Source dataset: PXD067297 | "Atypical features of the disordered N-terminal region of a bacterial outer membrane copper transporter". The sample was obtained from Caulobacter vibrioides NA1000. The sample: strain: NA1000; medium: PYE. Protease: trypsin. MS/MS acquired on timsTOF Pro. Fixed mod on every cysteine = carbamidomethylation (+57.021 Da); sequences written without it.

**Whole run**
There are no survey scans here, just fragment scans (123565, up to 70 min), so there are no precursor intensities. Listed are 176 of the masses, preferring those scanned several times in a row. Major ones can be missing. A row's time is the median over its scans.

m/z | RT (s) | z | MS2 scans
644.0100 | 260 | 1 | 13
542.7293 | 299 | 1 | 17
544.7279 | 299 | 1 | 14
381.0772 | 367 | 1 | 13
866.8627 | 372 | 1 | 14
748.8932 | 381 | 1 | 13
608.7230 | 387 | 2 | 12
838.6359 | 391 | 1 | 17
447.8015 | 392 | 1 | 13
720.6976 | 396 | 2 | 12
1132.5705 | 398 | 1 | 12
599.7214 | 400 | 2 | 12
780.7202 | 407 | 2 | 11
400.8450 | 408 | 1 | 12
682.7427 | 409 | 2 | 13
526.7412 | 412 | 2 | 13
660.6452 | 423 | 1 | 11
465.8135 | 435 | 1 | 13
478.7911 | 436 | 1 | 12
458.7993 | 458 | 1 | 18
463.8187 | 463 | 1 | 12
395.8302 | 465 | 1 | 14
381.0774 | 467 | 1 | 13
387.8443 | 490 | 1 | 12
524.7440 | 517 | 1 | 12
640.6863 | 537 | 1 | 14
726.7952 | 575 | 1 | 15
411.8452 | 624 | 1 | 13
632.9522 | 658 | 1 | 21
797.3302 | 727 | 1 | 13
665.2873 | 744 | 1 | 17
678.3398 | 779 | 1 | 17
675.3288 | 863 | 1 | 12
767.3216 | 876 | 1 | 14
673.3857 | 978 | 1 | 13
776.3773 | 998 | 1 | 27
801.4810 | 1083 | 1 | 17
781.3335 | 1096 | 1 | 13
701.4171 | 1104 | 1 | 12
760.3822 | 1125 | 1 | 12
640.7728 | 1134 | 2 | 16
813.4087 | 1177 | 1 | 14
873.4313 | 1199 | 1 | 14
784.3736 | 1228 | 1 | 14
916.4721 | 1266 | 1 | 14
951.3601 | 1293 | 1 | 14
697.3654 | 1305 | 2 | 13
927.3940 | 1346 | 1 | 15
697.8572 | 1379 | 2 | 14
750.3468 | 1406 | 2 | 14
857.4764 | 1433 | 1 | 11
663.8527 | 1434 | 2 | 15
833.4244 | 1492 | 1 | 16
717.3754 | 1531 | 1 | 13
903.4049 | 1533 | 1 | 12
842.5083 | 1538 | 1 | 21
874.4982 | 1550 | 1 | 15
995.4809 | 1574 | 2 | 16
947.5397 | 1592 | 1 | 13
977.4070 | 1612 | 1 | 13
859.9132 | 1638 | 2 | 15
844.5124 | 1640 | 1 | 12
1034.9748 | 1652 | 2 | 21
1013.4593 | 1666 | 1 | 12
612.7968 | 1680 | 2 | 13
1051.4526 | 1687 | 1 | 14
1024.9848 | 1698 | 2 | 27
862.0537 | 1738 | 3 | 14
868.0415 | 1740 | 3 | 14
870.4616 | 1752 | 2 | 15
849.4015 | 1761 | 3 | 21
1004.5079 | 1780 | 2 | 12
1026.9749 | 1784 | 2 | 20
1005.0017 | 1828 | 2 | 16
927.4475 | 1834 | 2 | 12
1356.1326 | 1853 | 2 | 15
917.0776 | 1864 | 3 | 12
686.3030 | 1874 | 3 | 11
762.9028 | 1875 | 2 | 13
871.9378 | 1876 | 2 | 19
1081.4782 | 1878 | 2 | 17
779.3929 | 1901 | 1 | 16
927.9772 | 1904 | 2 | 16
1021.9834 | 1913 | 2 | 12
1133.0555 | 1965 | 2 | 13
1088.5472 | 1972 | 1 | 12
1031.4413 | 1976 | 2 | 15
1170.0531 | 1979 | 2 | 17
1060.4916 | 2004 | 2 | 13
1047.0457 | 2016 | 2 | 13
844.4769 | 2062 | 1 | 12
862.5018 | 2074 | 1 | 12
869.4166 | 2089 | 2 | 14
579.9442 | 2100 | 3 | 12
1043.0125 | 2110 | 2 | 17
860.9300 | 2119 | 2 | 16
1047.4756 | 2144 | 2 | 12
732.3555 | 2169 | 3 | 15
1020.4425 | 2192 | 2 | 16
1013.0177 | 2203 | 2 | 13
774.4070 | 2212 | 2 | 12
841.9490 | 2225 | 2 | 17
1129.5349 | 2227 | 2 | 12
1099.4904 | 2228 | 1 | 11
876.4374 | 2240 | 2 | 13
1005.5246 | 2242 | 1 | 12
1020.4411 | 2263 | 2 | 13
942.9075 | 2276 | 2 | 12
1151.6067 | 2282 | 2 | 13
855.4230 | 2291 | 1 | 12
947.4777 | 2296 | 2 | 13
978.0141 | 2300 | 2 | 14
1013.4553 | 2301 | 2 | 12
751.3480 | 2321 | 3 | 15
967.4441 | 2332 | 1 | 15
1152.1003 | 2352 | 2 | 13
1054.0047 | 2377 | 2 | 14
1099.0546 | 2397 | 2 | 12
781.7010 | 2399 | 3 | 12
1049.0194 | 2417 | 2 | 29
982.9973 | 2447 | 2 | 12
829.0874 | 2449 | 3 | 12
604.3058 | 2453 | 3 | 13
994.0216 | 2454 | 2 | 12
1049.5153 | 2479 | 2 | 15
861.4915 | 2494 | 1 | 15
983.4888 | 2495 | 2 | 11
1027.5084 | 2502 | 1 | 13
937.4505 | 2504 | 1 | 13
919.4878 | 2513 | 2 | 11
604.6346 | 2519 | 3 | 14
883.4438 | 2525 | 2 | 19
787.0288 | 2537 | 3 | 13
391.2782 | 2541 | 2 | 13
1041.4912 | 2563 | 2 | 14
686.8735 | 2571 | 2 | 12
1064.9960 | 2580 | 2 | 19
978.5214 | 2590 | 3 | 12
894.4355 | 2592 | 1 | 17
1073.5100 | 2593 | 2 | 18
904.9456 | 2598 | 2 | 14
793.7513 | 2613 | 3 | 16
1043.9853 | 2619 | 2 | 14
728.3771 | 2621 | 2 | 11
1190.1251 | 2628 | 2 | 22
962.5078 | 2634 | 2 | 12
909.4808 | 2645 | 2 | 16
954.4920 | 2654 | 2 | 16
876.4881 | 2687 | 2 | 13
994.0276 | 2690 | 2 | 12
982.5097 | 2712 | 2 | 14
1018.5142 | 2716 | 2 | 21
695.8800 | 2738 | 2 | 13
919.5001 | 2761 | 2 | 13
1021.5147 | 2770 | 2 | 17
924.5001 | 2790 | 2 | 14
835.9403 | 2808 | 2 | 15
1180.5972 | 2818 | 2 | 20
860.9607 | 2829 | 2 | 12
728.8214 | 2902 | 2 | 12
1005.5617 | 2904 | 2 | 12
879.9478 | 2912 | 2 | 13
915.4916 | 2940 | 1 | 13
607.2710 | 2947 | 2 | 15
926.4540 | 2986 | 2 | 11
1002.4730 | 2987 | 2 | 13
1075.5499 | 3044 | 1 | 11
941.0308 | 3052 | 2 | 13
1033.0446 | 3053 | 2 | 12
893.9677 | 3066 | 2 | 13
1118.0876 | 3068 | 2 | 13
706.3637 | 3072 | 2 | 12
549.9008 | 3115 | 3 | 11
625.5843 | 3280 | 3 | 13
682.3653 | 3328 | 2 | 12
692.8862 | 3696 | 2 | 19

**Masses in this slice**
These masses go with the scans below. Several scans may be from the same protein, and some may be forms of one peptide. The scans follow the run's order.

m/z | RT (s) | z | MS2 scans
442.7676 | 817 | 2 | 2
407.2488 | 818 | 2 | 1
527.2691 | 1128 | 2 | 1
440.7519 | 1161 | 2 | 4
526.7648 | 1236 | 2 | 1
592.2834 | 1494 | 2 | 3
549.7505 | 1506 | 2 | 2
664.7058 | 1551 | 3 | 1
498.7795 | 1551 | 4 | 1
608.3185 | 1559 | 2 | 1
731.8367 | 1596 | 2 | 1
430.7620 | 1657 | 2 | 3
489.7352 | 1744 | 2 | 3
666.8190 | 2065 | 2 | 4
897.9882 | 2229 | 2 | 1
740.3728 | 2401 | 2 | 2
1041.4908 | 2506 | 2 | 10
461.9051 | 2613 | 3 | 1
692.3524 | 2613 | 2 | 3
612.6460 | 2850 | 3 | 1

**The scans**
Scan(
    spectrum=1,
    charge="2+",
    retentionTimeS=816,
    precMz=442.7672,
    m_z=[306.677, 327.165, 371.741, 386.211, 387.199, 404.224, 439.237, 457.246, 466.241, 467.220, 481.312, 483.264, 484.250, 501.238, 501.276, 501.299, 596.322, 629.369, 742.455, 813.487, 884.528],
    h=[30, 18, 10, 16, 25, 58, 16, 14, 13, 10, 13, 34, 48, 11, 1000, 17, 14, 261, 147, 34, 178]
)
Peak identities: 404.224 y4, 501.276 y5 +P, 629.369 y6 +K, 742.455 y7 +L, 813.487 y8 +A, 481.312 b5, 386.211 y4-H2O, 387.199 y4-NH3, 483.264 y5-H2O, 484.250 y5-NH3, 306.677 y6-NH3^2, 884.528 parent, 327.165 int PTGA
First choice: AALKPTGAR, probability 0.99
From: 2,3-bisphosphoglycerate-dependent phosphoglycerate mutase (gpmA, B8GYN6)

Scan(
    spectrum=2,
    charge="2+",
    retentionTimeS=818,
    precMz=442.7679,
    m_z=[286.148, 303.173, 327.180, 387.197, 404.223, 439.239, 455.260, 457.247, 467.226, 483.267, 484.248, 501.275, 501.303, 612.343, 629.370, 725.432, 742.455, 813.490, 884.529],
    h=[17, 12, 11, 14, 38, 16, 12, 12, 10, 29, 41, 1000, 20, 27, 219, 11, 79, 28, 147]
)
The same precursor as scan 1 and at about the same time. The peaks in common include scan 1's y4, y5, y6, y7 and y8.
Peak identities: 303.173 y3 +GAR, 404.223 y4 +T, 501.275 y5 +P, 629.370 y6 +K, 742.455 y7 +L, 813.490 y8 +A, 286.148 y3-NH3, 387.197 y4-NH3, 483.267 y5-H2O, 484.248 y5-NH3, 612.343 y6-NH3, 725.432 y7-NH3, 884.529 parent
First choice: AALKPTGAR, probability 0.99
From: 2,3-bisphosphoglycerate-dependent phosphoglycerate mutase (gpmA, B8GYN6)

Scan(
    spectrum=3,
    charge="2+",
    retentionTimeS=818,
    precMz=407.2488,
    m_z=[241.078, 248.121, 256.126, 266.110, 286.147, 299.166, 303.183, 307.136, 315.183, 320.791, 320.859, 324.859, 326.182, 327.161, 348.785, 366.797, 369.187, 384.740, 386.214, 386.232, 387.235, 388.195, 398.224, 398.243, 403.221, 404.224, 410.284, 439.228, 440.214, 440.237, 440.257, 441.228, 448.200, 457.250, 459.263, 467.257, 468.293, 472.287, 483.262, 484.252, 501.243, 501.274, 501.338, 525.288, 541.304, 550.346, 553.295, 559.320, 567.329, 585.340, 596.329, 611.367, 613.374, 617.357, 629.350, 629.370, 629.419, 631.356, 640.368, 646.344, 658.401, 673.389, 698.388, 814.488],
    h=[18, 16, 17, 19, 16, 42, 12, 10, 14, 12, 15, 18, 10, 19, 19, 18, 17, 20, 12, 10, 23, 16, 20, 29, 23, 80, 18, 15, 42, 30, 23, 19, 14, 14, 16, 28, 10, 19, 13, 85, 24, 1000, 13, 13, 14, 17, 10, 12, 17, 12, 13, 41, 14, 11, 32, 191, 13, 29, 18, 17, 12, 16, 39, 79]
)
Against scan 1, this peptide measures about 71.04 Da lighter. Recurring here: that scan's y4, y5 and y6. Moved by the same mass: scan 1's b5 to 410.284 (b4 here).
Peak identities: 303.183 y3 +GAR, 404.224 y4 +T, 501.274 y5 +P, 629.370 y6 +K, 410.284 b4, 286.147 y3-NH3, 386.214 y4-H2O, 483.262 y5-H2O, 484.252 y5-NH3, 611.367 y6-H2O, 550.346 b6-H2O, 398.243 parent-H2O^2, 256.126 int PTG
First choice: ALKPTGAR, probability 0.98
From: 2,3-bisphosphoglycerate-dependent phosphoglycerate mutase (gpmA, B8GYN6)

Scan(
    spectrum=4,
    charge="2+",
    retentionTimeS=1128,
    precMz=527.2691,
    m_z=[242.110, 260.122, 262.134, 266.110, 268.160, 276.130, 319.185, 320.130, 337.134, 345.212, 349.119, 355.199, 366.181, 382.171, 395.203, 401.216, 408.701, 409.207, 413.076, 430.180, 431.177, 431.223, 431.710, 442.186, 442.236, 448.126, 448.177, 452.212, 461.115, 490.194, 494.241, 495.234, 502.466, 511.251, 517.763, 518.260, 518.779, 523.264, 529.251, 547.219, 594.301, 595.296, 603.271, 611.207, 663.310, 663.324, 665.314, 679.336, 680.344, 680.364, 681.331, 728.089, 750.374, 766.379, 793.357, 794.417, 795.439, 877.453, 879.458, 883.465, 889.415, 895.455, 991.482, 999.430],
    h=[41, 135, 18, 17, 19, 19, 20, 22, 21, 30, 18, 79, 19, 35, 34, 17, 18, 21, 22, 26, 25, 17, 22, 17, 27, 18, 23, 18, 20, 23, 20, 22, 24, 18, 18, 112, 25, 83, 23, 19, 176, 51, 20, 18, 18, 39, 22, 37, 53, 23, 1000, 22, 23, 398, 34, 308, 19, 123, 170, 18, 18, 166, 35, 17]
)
Peak identities: 395.203 y3 +GYR, 523.264 y4 +Q, 594.301 y5 +A, 681.331 y6 +S, 794.417 y7 +I, 895.455 y8 +T, 260.122 b3 +SAT, 663.324 y6-H2O, 877.453 y8-H2O, 242.110 b3-H2O, 355.199 b4-H2O, 442.236 b5-H2O, 518.260 parent-H2O^2
First choice: SATISAQGYR, probability 0.99
From: AMP nucleosidase (amn, A0A0H3C461)

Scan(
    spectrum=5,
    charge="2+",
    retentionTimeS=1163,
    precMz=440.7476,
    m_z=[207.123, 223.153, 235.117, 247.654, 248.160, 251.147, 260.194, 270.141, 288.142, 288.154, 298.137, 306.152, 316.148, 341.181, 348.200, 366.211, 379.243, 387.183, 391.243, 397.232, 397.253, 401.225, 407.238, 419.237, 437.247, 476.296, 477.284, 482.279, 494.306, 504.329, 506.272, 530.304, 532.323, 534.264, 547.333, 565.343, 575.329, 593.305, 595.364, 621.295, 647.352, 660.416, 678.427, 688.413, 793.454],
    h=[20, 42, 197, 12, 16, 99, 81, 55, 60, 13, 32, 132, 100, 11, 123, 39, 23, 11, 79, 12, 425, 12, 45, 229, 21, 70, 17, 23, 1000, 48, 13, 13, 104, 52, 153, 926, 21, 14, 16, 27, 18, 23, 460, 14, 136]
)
Peak identities: 260.194 y2 +LK, 397.253 y3 +H, 494.306 y4 +P, 247.654 y4^2, 565.343 y5 +A, 678.427 y6 +I, 793.454 y7 +D, 397.232 y7^2, 316.148 b3 +SDI, 387.183 b4 +A, 621.295 b6 +PH, 379.243 y3-H2O, 476.296 y4-H2O, 477.284 y4-NH3, 298.137 b3-H2O, 288.154 a3, 207.123 int PH-CO, 223.153 int HL-CO, 235.117 int PH, 251.147 int HL, 306.152 int APH, 348.200 int PHL, 419.237 int IAPH
First choice: SDIAPHLK, probability 0.99
From: 2,3-bisphosphoglycerate-dependent phosphoglycerate mutase (gpmA, B8GYN6)

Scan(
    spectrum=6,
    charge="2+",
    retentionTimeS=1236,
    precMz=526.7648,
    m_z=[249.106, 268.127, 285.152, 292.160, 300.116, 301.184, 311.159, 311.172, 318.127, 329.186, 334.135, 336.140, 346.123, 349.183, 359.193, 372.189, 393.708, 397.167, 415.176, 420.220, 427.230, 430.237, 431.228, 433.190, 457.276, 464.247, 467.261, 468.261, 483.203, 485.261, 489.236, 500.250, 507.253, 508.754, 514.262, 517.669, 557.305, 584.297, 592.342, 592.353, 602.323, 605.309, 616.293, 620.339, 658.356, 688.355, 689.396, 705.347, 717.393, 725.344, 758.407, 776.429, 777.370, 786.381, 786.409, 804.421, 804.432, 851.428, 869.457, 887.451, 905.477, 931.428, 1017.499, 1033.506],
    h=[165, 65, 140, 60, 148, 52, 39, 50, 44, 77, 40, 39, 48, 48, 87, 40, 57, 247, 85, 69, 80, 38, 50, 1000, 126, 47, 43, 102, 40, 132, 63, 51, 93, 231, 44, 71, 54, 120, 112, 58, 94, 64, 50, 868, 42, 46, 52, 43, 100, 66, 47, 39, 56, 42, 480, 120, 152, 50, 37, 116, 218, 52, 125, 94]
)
Peak identities: 249.106 y2 +TE, 336.140 y3 +S, 433.190 y4 +P, 292.160 b2 +YK, 349.183 b3 +G, 420.220 b4 +A, 507.253 b5 +S, 620.339 b6 +L, 717.393 b7 +P, 359.193 b7^2, 804.421 b8 +S, 905.477 b9 +T, 318.127 y3-H2O, 415.176 y4-H2O, 489.236 b5-H2O, 602.323 b6-H2O, 786.409 b8-H2O, 393.708 b8-H2O^2, 887.451 b9-H2O, 592.342 a6, 689.396 a7, 776.429 a8
First choice: YKGASLPSTE, probability 0.99
From: 2,3-bisphosphoglycerate-dependent phosphoglycerate mutase (gpmA, B8GYN6)

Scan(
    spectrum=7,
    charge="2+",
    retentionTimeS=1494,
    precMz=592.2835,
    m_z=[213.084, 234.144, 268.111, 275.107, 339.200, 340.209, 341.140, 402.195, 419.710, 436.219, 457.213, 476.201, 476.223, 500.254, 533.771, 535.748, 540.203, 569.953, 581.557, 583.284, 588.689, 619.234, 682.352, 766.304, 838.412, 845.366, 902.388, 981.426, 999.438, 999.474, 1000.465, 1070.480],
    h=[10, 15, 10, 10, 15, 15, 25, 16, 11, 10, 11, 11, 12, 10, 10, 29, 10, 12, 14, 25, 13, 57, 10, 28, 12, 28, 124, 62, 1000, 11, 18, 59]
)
Peak identities: 234.144 y2 +SK, 845.366 y7, 902.388 y8 +G, 999.438 y9 +P, 1070.480 y10 +A, 535.748 y10^2, 339.200 b4, 981.426 y9-H2O, 583.284 parent-H2O^2, 619.234 int PGGEYD
First choice: LAPGGEYDFSK, probability 0.99
From: 2,3-bisphosphoglycerate-dependent phosphoglycerate mutase (gpmA, B8GYN6)

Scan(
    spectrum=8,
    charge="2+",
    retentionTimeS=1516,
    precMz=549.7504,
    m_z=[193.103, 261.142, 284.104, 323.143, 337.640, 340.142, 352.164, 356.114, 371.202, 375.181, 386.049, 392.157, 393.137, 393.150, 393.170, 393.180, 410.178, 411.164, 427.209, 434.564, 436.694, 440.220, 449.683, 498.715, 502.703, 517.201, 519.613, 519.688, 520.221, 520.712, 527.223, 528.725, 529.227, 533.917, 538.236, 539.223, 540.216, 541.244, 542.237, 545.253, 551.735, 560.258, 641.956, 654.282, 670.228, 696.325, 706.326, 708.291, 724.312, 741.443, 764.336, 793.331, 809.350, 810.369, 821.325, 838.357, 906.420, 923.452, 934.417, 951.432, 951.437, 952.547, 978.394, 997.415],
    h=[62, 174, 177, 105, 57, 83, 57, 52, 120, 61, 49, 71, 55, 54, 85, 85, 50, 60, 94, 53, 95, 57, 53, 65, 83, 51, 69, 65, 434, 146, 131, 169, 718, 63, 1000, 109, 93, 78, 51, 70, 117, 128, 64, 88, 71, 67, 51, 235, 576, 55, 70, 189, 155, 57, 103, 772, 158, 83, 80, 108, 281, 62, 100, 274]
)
Peak identities: 261.142 y2 +LE, 375.181 y3 +N, 323.143 b3 +HGQ, 410.178 b4 +S, 538.236 b5 +Q, 724.312 b6 +W, 838.357 b7 +N, 951.437 b8 +L, 393.150 b4-NH3, 520.221 b5-H2O, 821.325 b7-NH3, 411.164 b7-NH3^2, 934.417 b8-NH3, 541.244 parent-NH3^2
First choice: HGQSQWNLE, probability 0.99
From: 2,3-bisphosphoglycerate-dependent phosphoglycerate mutase (gpmA, B8GYN6)

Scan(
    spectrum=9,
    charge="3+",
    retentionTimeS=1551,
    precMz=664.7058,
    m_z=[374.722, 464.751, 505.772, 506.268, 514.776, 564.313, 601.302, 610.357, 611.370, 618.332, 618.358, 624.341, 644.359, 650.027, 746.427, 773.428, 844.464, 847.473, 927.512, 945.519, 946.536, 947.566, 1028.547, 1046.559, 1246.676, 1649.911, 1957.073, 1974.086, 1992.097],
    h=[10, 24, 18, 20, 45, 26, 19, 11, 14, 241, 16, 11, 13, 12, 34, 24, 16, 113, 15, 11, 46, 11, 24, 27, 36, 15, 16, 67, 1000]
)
Peak identities: 618.332 y5, 746.427 y6 +K, 847.473 y7 +T, 946.536 y8 +V, 1649.911 y15, 610.357 b6, 773.428 b7 +Y, 844.464 b8 +A, 945.519 b9 +T, 1046.559 b10 +T, 1246.676 b12 +VT, 601.302 y5-NH3, 464.751 b9-NH3^2, 1028.547 b10-H2O, 514.776 b10-H2O^2, 564.313 b11-H2O^2, 1992.097 parent
First choice: VSRPGIYATTVTKPAQFR, probability 0.99
From: AMP nucleosidase (amn, A0A0H3C461)

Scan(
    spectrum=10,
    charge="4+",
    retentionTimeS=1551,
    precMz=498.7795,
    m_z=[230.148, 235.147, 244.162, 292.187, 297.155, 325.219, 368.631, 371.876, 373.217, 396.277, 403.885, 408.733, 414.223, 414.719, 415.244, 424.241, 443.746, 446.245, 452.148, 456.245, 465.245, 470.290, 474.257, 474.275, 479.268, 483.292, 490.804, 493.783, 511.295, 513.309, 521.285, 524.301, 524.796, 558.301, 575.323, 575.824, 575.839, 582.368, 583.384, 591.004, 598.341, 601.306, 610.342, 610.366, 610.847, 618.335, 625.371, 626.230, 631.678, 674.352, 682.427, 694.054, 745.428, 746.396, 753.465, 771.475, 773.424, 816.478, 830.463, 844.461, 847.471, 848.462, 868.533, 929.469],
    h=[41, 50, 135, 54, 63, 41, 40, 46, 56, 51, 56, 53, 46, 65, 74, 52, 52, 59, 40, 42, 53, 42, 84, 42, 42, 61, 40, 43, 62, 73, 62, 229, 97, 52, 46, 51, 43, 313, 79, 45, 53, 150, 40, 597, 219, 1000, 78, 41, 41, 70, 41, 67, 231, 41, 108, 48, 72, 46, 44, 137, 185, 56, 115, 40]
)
Same neutral mass as scan 9, in a different charge state and at about the same time. Recurring here: scan 9's b6, b7, b8, y5 and y7.
Peak identities: 521.285 y4, 618.335 y5 +P, 847.471 y7 +TK, 424.241 y7^2, 524.301 y9^2 +TV, 610.342 y11^2 +AT, 631.678 y17^3, 610.366 b6, 773.424 b7 +Y, 844.461 b8 +A, 601.306 y5-NH3, 830.463 y7-NH3, 415.244 y7-H2O^2, 479.268 b5-H2O, 414.223 b8-NH3^2, 582.368 a6, 745.428 a7, 230.148 int TK, 297.155 int PAQ
First choice: VSRPGIYATTVTKPAQFR, probability 0.90
From: AMP nucleosidase (amn, A0A0H3C461)

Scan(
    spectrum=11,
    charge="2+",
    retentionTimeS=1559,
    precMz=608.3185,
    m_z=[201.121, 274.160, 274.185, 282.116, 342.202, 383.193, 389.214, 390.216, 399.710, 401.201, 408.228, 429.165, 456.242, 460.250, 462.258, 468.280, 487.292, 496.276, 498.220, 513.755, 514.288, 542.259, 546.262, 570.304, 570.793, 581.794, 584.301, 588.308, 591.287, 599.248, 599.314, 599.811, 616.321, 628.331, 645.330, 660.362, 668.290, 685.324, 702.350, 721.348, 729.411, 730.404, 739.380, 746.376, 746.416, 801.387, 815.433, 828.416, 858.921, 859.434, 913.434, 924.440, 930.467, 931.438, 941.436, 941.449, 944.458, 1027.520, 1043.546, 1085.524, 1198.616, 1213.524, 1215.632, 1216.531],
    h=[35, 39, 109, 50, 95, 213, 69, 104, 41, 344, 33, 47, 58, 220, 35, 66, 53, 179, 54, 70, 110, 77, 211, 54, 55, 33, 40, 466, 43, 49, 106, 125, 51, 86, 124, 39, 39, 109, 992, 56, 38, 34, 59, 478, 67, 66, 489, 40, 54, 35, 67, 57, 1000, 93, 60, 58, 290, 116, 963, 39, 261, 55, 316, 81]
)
Peak identities: 274.185 y2 +VR, 389.214 y3 +D, 460.250 y4 +A, 588.308 y5 +Q, 702.350 y6 +N, 815.433 y7 +L, 408.228 y7^2, 930.467 y8 +D, 1043.546 y9 +I, 401.201 b4, 514.288 b5 +L, 628.331 b6 +N, 570.304 y5-H2O, 685.324 y6-NH3, 399.710 y7-NH3^2, 913.434 y8-NH3, 513.755 y9-NH3^2, 383.193 b4-H2O, 496.276 b5-H2O, 924.440 b9-H2O, 599.314 parent-H2O^2, 599.811 parent-NH3^2, 1215.632 parent, 342.202 int IDL, 456.242 int IDLN
First choice: ATIDLNQADVR, probability 0.99
From: AMP nucleosidase (amn, A0A0H3C461)

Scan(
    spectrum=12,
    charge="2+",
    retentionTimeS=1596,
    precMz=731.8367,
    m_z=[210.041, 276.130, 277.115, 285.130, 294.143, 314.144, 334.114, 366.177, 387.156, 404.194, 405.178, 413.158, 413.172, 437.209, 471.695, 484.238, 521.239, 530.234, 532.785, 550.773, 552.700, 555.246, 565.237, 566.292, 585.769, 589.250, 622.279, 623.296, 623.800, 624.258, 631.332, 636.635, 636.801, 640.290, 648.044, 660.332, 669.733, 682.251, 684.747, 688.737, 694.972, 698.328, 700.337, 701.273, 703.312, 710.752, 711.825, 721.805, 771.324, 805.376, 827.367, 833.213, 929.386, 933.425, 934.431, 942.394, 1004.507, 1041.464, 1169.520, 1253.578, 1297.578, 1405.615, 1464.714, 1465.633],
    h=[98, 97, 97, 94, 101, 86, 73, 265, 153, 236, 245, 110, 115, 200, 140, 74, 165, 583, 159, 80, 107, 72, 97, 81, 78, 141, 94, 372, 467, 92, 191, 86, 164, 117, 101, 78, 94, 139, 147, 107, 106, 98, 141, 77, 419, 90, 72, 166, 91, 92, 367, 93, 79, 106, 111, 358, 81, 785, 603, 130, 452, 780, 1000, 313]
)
Peak identities: 294.143 y2 +QF, 933.425 y8, 530.234 b5, 314.144 b6^2 +P, 698.328 b7 +A, 827.367 b8 +E, 942.394 b9 +D, 471.695 b9^2, 1041.464 b10 +V, 521.239 b10^2, 1169.520 b11 +Q, 1297.578 b12 +Q, 277.115 y2-NH3, 404.194 y3-H2O, 405.178 y3-NH3, 640.290 b12-H2O^2, 934.431 y8+i
First choice: HYTGAPAEDVQQF, probability 0.99
From: AMP nucleosidase (amn, A0A0H3C461)

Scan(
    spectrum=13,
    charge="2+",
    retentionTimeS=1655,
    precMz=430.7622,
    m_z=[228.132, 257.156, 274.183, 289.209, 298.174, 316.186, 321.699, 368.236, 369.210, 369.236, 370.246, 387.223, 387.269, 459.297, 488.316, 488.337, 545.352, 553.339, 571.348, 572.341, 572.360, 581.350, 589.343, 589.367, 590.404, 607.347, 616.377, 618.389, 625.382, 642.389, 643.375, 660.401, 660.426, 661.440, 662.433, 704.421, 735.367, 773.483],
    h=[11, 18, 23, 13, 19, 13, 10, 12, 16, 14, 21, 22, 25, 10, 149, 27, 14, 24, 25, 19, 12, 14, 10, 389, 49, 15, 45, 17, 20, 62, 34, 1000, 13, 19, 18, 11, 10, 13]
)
Peak identities: 274.183 y2 +VR, 387.269 y3 +L, 488.316 y4 +T, 589.367 y5 +T, 660.401 y6 +A, 773.483 y7 +L, 257.156 y2-NH3, 370.246 y3-NH3, 571.348 y5-H2O, 572.341 y5-NH3, 642.389 y6-H2O, 643.375 y6-NH3, 321.699 y6-H2O^2, 298.174 int TTL-H2O, 316.186 int TTL, 387.223 int LATT
First choice: SLATTLVR, probability 0.99
From: 2,3-bisphosphoglycerate-dependent phosphoglycerate mutase (gpmA, B8GYN6)

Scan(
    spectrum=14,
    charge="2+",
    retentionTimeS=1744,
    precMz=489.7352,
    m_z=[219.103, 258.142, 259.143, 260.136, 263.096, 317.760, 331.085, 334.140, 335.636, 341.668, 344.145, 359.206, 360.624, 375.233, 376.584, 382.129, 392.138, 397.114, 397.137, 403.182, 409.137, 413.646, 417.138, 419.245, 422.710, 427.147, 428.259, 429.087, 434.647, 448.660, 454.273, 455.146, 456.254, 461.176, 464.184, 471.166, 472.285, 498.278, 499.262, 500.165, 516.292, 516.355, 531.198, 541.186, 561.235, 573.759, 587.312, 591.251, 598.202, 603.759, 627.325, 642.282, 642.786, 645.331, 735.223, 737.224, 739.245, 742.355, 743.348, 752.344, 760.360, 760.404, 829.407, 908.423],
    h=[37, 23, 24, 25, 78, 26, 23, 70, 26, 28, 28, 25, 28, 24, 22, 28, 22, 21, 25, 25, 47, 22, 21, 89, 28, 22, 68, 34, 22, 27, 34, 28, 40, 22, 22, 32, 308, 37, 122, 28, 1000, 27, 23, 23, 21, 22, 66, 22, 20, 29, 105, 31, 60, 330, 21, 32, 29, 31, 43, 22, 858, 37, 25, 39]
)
Peak identities: 516.292 y4, 645.331 y5 +E, 760.360 y6 +D, 334.140 b3 +AFD, 498.278 y4-H2O, 499.262 y4-NH3, 627.325 y5-H2O, 742.355 y6-H2O
First choice: AFDEPPFR, probability 0.99
From: AMP nucleosidase (amn, A0A0H3C461)

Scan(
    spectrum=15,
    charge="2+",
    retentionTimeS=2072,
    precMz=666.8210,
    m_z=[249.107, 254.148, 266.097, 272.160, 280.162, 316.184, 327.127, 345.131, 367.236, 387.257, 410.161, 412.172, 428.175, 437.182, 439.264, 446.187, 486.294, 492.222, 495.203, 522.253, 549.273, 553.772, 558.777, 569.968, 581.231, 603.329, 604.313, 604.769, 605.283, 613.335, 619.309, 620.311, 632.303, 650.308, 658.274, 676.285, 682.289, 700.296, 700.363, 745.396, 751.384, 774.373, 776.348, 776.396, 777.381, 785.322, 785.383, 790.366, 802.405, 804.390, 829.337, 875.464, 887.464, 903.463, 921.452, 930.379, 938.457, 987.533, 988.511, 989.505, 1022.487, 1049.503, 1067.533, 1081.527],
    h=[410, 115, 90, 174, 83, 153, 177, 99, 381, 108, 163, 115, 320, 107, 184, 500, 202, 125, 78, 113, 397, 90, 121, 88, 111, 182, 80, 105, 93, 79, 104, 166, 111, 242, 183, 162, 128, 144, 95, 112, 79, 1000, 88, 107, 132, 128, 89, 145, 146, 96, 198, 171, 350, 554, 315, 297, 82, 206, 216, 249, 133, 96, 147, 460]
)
Peak identities: 439.264 y4, 774.373 y7 +GDY, 887.464 y8 +I, 988.511 y9 +T, 558.777 y10^2 +Q, 446.187 b4, 327.127 b3-H2O, 428.175 b4-H2O, 254.148 int TIG-H2O, 272.160 int TIG
First choice: DTQTIGDYVLAH, probability 0.85
From: AMP nucleosidase (amn, A0A0H3C461)

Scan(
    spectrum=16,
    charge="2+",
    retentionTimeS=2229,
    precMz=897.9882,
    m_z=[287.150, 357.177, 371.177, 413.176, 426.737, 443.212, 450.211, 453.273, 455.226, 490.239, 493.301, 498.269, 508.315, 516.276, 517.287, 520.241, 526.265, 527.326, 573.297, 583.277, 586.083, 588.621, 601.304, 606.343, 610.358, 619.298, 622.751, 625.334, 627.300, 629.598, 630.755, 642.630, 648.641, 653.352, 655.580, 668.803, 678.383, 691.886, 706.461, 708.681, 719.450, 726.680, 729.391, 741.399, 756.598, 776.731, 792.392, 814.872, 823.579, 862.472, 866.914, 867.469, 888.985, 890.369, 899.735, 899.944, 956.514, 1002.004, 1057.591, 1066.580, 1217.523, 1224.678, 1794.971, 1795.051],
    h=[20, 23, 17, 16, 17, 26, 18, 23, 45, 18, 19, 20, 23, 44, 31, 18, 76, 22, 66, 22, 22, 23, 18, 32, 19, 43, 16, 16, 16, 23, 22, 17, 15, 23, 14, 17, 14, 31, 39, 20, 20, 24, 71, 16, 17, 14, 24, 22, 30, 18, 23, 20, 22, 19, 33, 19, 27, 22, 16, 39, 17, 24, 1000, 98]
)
Peak identities: 516.276 y5, 573.297 y6 +G, 729.391 y8 +GV, 956.514 y10 +NI, 862.472 y19^2, 526.265 b7, 627.300 b8 +T, 1066.580 b12, 498.269 y5-H2O, 888.985 parent-H2O^2, 1794.971 parent
First choice: APGGSGVTLVNIGVGPSNAK, probability 0.90
From: AMP nucleosidase (amn, A0A0H3C461)

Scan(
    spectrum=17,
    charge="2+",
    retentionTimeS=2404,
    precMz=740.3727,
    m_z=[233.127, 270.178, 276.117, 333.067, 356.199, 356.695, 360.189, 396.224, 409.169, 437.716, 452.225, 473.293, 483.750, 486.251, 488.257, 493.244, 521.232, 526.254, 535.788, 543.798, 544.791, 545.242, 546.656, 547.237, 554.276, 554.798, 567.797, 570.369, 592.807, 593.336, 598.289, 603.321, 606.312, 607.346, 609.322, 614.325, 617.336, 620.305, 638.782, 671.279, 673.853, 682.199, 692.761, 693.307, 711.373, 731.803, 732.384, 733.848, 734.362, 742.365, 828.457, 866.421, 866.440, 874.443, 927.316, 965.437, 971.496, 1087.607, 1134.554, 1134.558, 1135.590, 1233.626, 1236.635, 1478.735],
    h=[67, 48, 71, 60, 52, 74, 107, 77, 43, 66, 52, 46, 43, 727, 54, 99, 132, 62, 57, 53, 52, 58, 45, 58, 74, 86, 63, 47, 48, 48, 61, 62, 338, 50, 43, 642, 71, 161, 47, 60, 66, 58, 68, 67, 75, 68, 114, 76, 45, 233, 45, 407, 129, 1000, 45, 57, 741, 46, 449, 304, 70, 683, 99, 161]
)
Peak identities: 606.312 y5, 866.421 y7 +PY, 614.325 b5, 711.373 b6 +P, 874.443 b7 +Y, 971.496 b8 +P, 486.251 b8^2, 1134.558 b9 +Y, 1233.626 b10 +V, 673.853 b11^2 +L, 360.189 int PYV, 620.305 int PYPYV
First choice: SRQEIPYPYVLD, probability 0.99
From: AMP nucleosidase (amn, A0A0H3C461)

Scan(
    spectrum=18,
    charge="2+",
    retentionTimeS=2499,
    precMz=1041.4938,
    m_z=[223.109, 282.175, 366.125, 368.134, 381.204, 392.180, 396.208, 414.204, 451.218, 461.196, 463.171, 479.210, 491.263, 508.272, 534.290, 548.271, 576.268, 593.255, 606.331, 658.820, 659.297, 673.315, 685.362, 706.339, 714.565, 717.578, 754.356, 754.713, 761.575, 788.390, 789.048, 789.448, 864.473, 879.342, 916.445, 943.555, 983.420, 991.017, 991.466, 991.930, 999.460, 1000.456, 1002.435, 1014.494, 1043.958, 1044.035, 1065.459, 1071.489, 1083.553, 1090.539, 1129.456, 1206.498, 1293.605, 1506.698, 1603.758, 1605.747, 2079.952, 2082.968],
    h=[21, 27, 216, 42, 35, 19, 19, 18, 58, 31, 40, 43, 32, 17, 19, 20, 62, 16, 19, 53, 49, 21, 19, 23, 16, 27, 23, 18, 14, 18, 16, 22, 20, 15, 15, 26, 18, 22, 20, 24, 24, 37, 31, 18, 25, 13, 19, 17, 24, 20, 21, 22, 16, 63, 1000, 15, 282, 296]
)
Peak identities: 659.297 y5, 999.460 y9, 1506.698 y14, 1603.758 y15 +P, 916.445 y17^2 +DI, 366.125 b3 +SYD, 479.210 b4 +I, 576.268 b5 +P, 673.315 b6 +P, 1083.553 b10, 461.196 b4-H2O, 223.109 a2, 451.218 a4, 548.271 a5, 392.180 int YDI, 508.272 int PPELA, 534.290 int PPPEL
First choice: SYDIPPPELAPGGEYDFSK, probability 0.90
From: 2,3-bisphosphoglycerate-dependent phosphoglycerate mutase (gpmA, B8GYN6)

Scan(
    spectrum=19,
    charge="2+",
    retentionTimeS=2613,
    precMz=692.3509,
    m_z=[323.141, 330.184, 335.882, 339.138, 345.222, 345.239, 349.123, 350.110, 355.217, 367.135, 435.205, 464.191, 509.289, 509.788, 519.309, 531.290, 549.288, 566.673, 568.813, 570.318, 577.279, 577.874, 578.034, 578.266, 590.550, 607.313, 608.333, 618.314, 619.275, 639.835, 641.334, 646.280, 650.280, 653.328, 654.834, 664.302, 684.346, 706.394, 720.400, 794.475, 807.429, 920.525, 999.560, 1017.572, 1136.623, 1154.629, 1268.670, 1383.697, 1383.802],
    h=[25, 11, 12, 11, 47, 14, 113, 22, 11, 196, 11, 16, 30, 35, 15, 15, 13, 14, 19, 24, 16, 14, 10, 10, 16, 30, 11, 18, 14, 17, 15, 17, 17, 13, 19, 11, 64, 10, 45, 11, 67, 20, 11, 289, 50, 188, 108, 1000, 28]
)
Peak identities: 345.222 y3 +GLR, 607.313 y5 +FD, 720.400 y6 +L, 807.429 y7 +S, 920.525 y8 +L, 1017.572 y9 +P, 509.289 y9^2, 1154.629 y10 +H, 1268.670 y11 +N, 367.135 b3 +DNH, 464.191 b4 +P, 577.279 b5 +L, 664.302 b6 +S, 999.560 y9-H2O, 1136.623 y10-H2O, 568.813 y10-H2O^2, 349.123 b3-H2O, 350.110 b3-NH3, 339.138 a3, 1383.697 parent, 509.788 y9^2+i
First choice: DNHPLSLFDGLR, probability 0.99
From: AMP nucleosidase (amn, A0A0H3C461)

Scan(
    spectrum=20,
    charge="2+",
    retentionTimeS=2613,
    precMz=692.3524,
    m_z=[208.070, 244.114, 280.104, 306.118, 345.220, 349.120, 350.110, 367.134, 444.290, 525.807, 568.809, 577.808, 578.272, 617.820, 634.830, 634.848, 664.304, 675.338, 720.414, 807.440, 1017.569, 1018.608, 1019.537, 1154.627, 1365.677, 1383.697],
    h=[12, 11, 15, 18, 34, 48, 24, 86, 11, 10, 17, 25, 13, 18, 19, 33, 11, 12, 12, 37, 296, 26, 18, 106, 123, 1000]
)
The same precursor as scan 19 and at about the same time. Recurring here: that scan's b3, b6, y3, y6, y7, y9 and y10.
Peak identities: 345.220 y3 +GLR, 720.414 y6 +LFD, 807.440 y7 +S, 1017.569 y9 +PL, 1154.627 y10 +H, 634.848 y11^2 +N, 367.134 b3 +DNH, 664.304 b6 +PLS, 568.809 y10-H2O^2, 349.120 b3-H2O, 350.110 b3-NH3, 1383.697 parent
First choice: DNHPLSLFDGLR, probability 0.99
From: AMP nucleosidase (amn, A0A0H3C461)

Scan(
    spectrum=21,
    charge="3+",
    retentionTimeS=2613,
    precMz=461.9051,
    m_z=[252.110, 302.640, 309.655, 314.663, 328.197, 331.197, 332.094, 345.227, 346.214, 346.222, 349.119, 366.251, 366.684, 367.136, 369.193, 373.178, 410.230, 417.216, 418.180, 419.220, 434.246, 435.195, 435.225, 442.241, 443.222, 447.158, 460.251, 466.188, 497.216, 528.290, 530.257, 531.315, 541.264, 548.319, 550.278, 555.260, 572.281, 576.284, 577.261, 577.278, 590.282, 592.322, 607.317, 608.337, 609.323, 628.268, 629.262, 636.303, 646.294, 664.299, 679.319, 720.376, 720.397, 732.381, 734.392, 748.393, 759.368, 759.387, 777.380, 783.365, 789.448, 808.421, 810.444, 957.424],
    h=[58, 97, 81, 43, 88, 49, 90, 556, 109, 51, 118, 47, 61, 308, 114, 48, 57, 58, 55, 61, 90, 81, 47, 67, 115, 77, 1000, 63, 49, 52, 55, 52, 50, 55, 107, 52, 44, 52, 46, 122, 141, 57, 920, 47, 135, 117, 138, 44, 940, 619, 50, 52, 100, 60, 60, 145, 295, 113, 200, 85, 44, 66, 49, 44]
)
The same neutral mass as scan 20, at another charge and at about the same time. Recurring here: that scan's b3, b6 and y3.
Peak identities: 345.227 y3 +GLR, 460.251 y4 +D, 607.317 y5 +F, 720.397 y6 +L, 367.136 b3 +DNH, 577.278 b5 +PL, 664.299 b6 +S, 777.380 b7 +L, 328.197 y3-NH3, 442.241 y4-H2O, 443.222 y4-NH3, 590.282 y5-NH3, 349.119 b3-H2O, 447.158 b4-NH3, 646.294 b6-H2O, 759.387 b7-H2O, 636.303 a6, 252.110 int NH
First choice: DNHPLSLFDGLR, probability 0.99
From: AMP nucleosidase (amn, A0A0H3C461)

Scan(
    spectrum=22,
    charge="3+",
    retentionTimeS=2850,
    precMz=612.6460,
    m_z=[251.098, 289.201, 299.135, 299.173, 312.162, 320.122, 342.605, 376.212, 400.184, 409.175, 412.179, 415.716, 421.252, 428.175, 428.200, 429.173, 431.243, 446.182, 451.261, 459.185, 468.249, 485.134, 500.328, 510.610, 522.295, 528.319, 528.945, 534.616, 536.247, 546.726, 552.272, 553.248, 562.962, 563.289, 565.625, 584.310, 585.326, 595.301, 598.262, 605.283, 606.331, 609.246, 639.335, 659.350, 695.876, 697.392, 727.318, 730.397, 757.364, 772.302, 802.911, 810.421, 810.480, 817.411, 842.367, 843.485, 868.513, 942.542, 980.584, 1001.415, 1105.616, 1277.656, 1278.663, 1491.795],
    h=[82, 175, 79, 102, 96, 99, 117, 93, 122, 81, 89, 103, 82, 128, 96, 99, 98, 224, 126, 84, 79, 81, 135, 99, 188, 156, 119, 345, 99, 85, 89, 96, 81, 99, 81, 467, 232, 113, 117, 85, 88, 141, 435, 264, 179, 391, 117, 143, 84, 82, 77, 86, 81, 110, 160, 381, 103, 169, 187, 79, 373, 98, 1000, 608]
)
Compared with scan 15, this peptide measures about 503.29 Da heavier. Recurring here: scan 15's b4. Shifted by that mass, divided by the ion's charge: that scan's y4 to 942.542 (y8 here), y7 to 1277.656 (y11 here), y9 to 1491.795 (y13 here), y10^2 to 810.421 (y14^2 here).
Peak identities: 451.261 y3 +YLR, 522.295 y4 +A, 659.350 y5 +H, 730.397 y6 +A, 843.485 y7 +L, 942.542 y8 +V, 1105.616 y9 +Y, 1277.656 y11 +GD, 639.335 y11^2, 695.876 y12^2 +I, 1491.795 y13 +T, 810.421 y14^2 +Q, 446.182 b4, 428.175 b4-H2O, 421.252 int VLAH
First choice: DTQTIGDYVLAHAYLR, probability 0.99
From: AMP nucleosidase (amn, A0A0H3C461)
Probable co-eluting peptide: MILGLLPPSAGR, charge 2, m/z 612.86; its peaks: 528.319 b5, 584.310 y6, 697.392 y7, 810.480 y8, 980.584 y10

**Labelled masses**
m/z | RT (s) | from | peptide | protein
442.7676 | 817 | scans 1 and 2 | AALKPTGAR | gpmA
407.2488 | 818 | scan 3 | ALKPTGAR | gpmA
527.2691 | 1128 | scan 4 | SATISAQGYR | amn
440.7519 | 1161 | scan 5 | SDIAPHLK | gpmA
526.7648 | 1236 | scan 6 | YKGASLPSTE | gpmA
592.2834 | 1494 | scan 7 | LAPGGEYDFSK | gpmA
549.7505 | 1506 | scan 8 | HGQSQWNLE | gpmA
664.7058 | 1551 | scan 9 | VSRPGIYATTVTKPAQFR | amn
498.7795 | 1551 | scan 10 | VSRPGIYATTVTKPAQFR | amn
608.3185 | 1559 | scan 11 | ATIDLNQADVR | amn
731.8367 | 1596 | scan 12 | HYTGAPAEDVQQF | amn
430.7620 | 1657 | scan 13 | SLATTLVR | gpmA
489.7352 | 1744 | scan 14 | AFDEPPFR | amn
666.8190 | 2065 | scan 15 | DTQTIGDYVLAH | amn
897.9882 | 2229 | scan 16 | APGGSGVTLVNIGVGPSNAK | amn
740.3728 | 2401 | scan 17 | SRQEIPYPYVLD | amn
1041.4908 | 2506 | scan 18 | SYDIPPPELAPGGEYDFSK | gpmA
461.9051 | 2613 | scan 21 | DNHPLSLFDGLR | amn
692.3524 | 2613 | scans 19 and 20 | DNHPLSLFDGLR | amn
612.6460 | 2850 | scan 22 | DTQTIGDYVLAHAYLR | amn

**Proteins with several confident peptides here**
- Scans 1, 2, 3, 5, 6, 7, 8, 13 and 18: 8 peptides of 2,3-bisphosphoglycerate-dependent phosphoglycerate mutase (gpmA, B8GYN6). These scans cover residues 9-17, 116-134, 138-155, 162-169 and 215-223 of its 237 residues.
- Scans 4, 9, 10, 11, 12, 14, 15, 16, 17, 19, 20, 21 and 22: 10 peptides of AMP nucleosidase (amn, A0A0H3C461). These scans cover residues 74-91, 114-136, 167-178, 188-200, 267-286, 311-326, 406-415 and 477-484 of its 484 residues.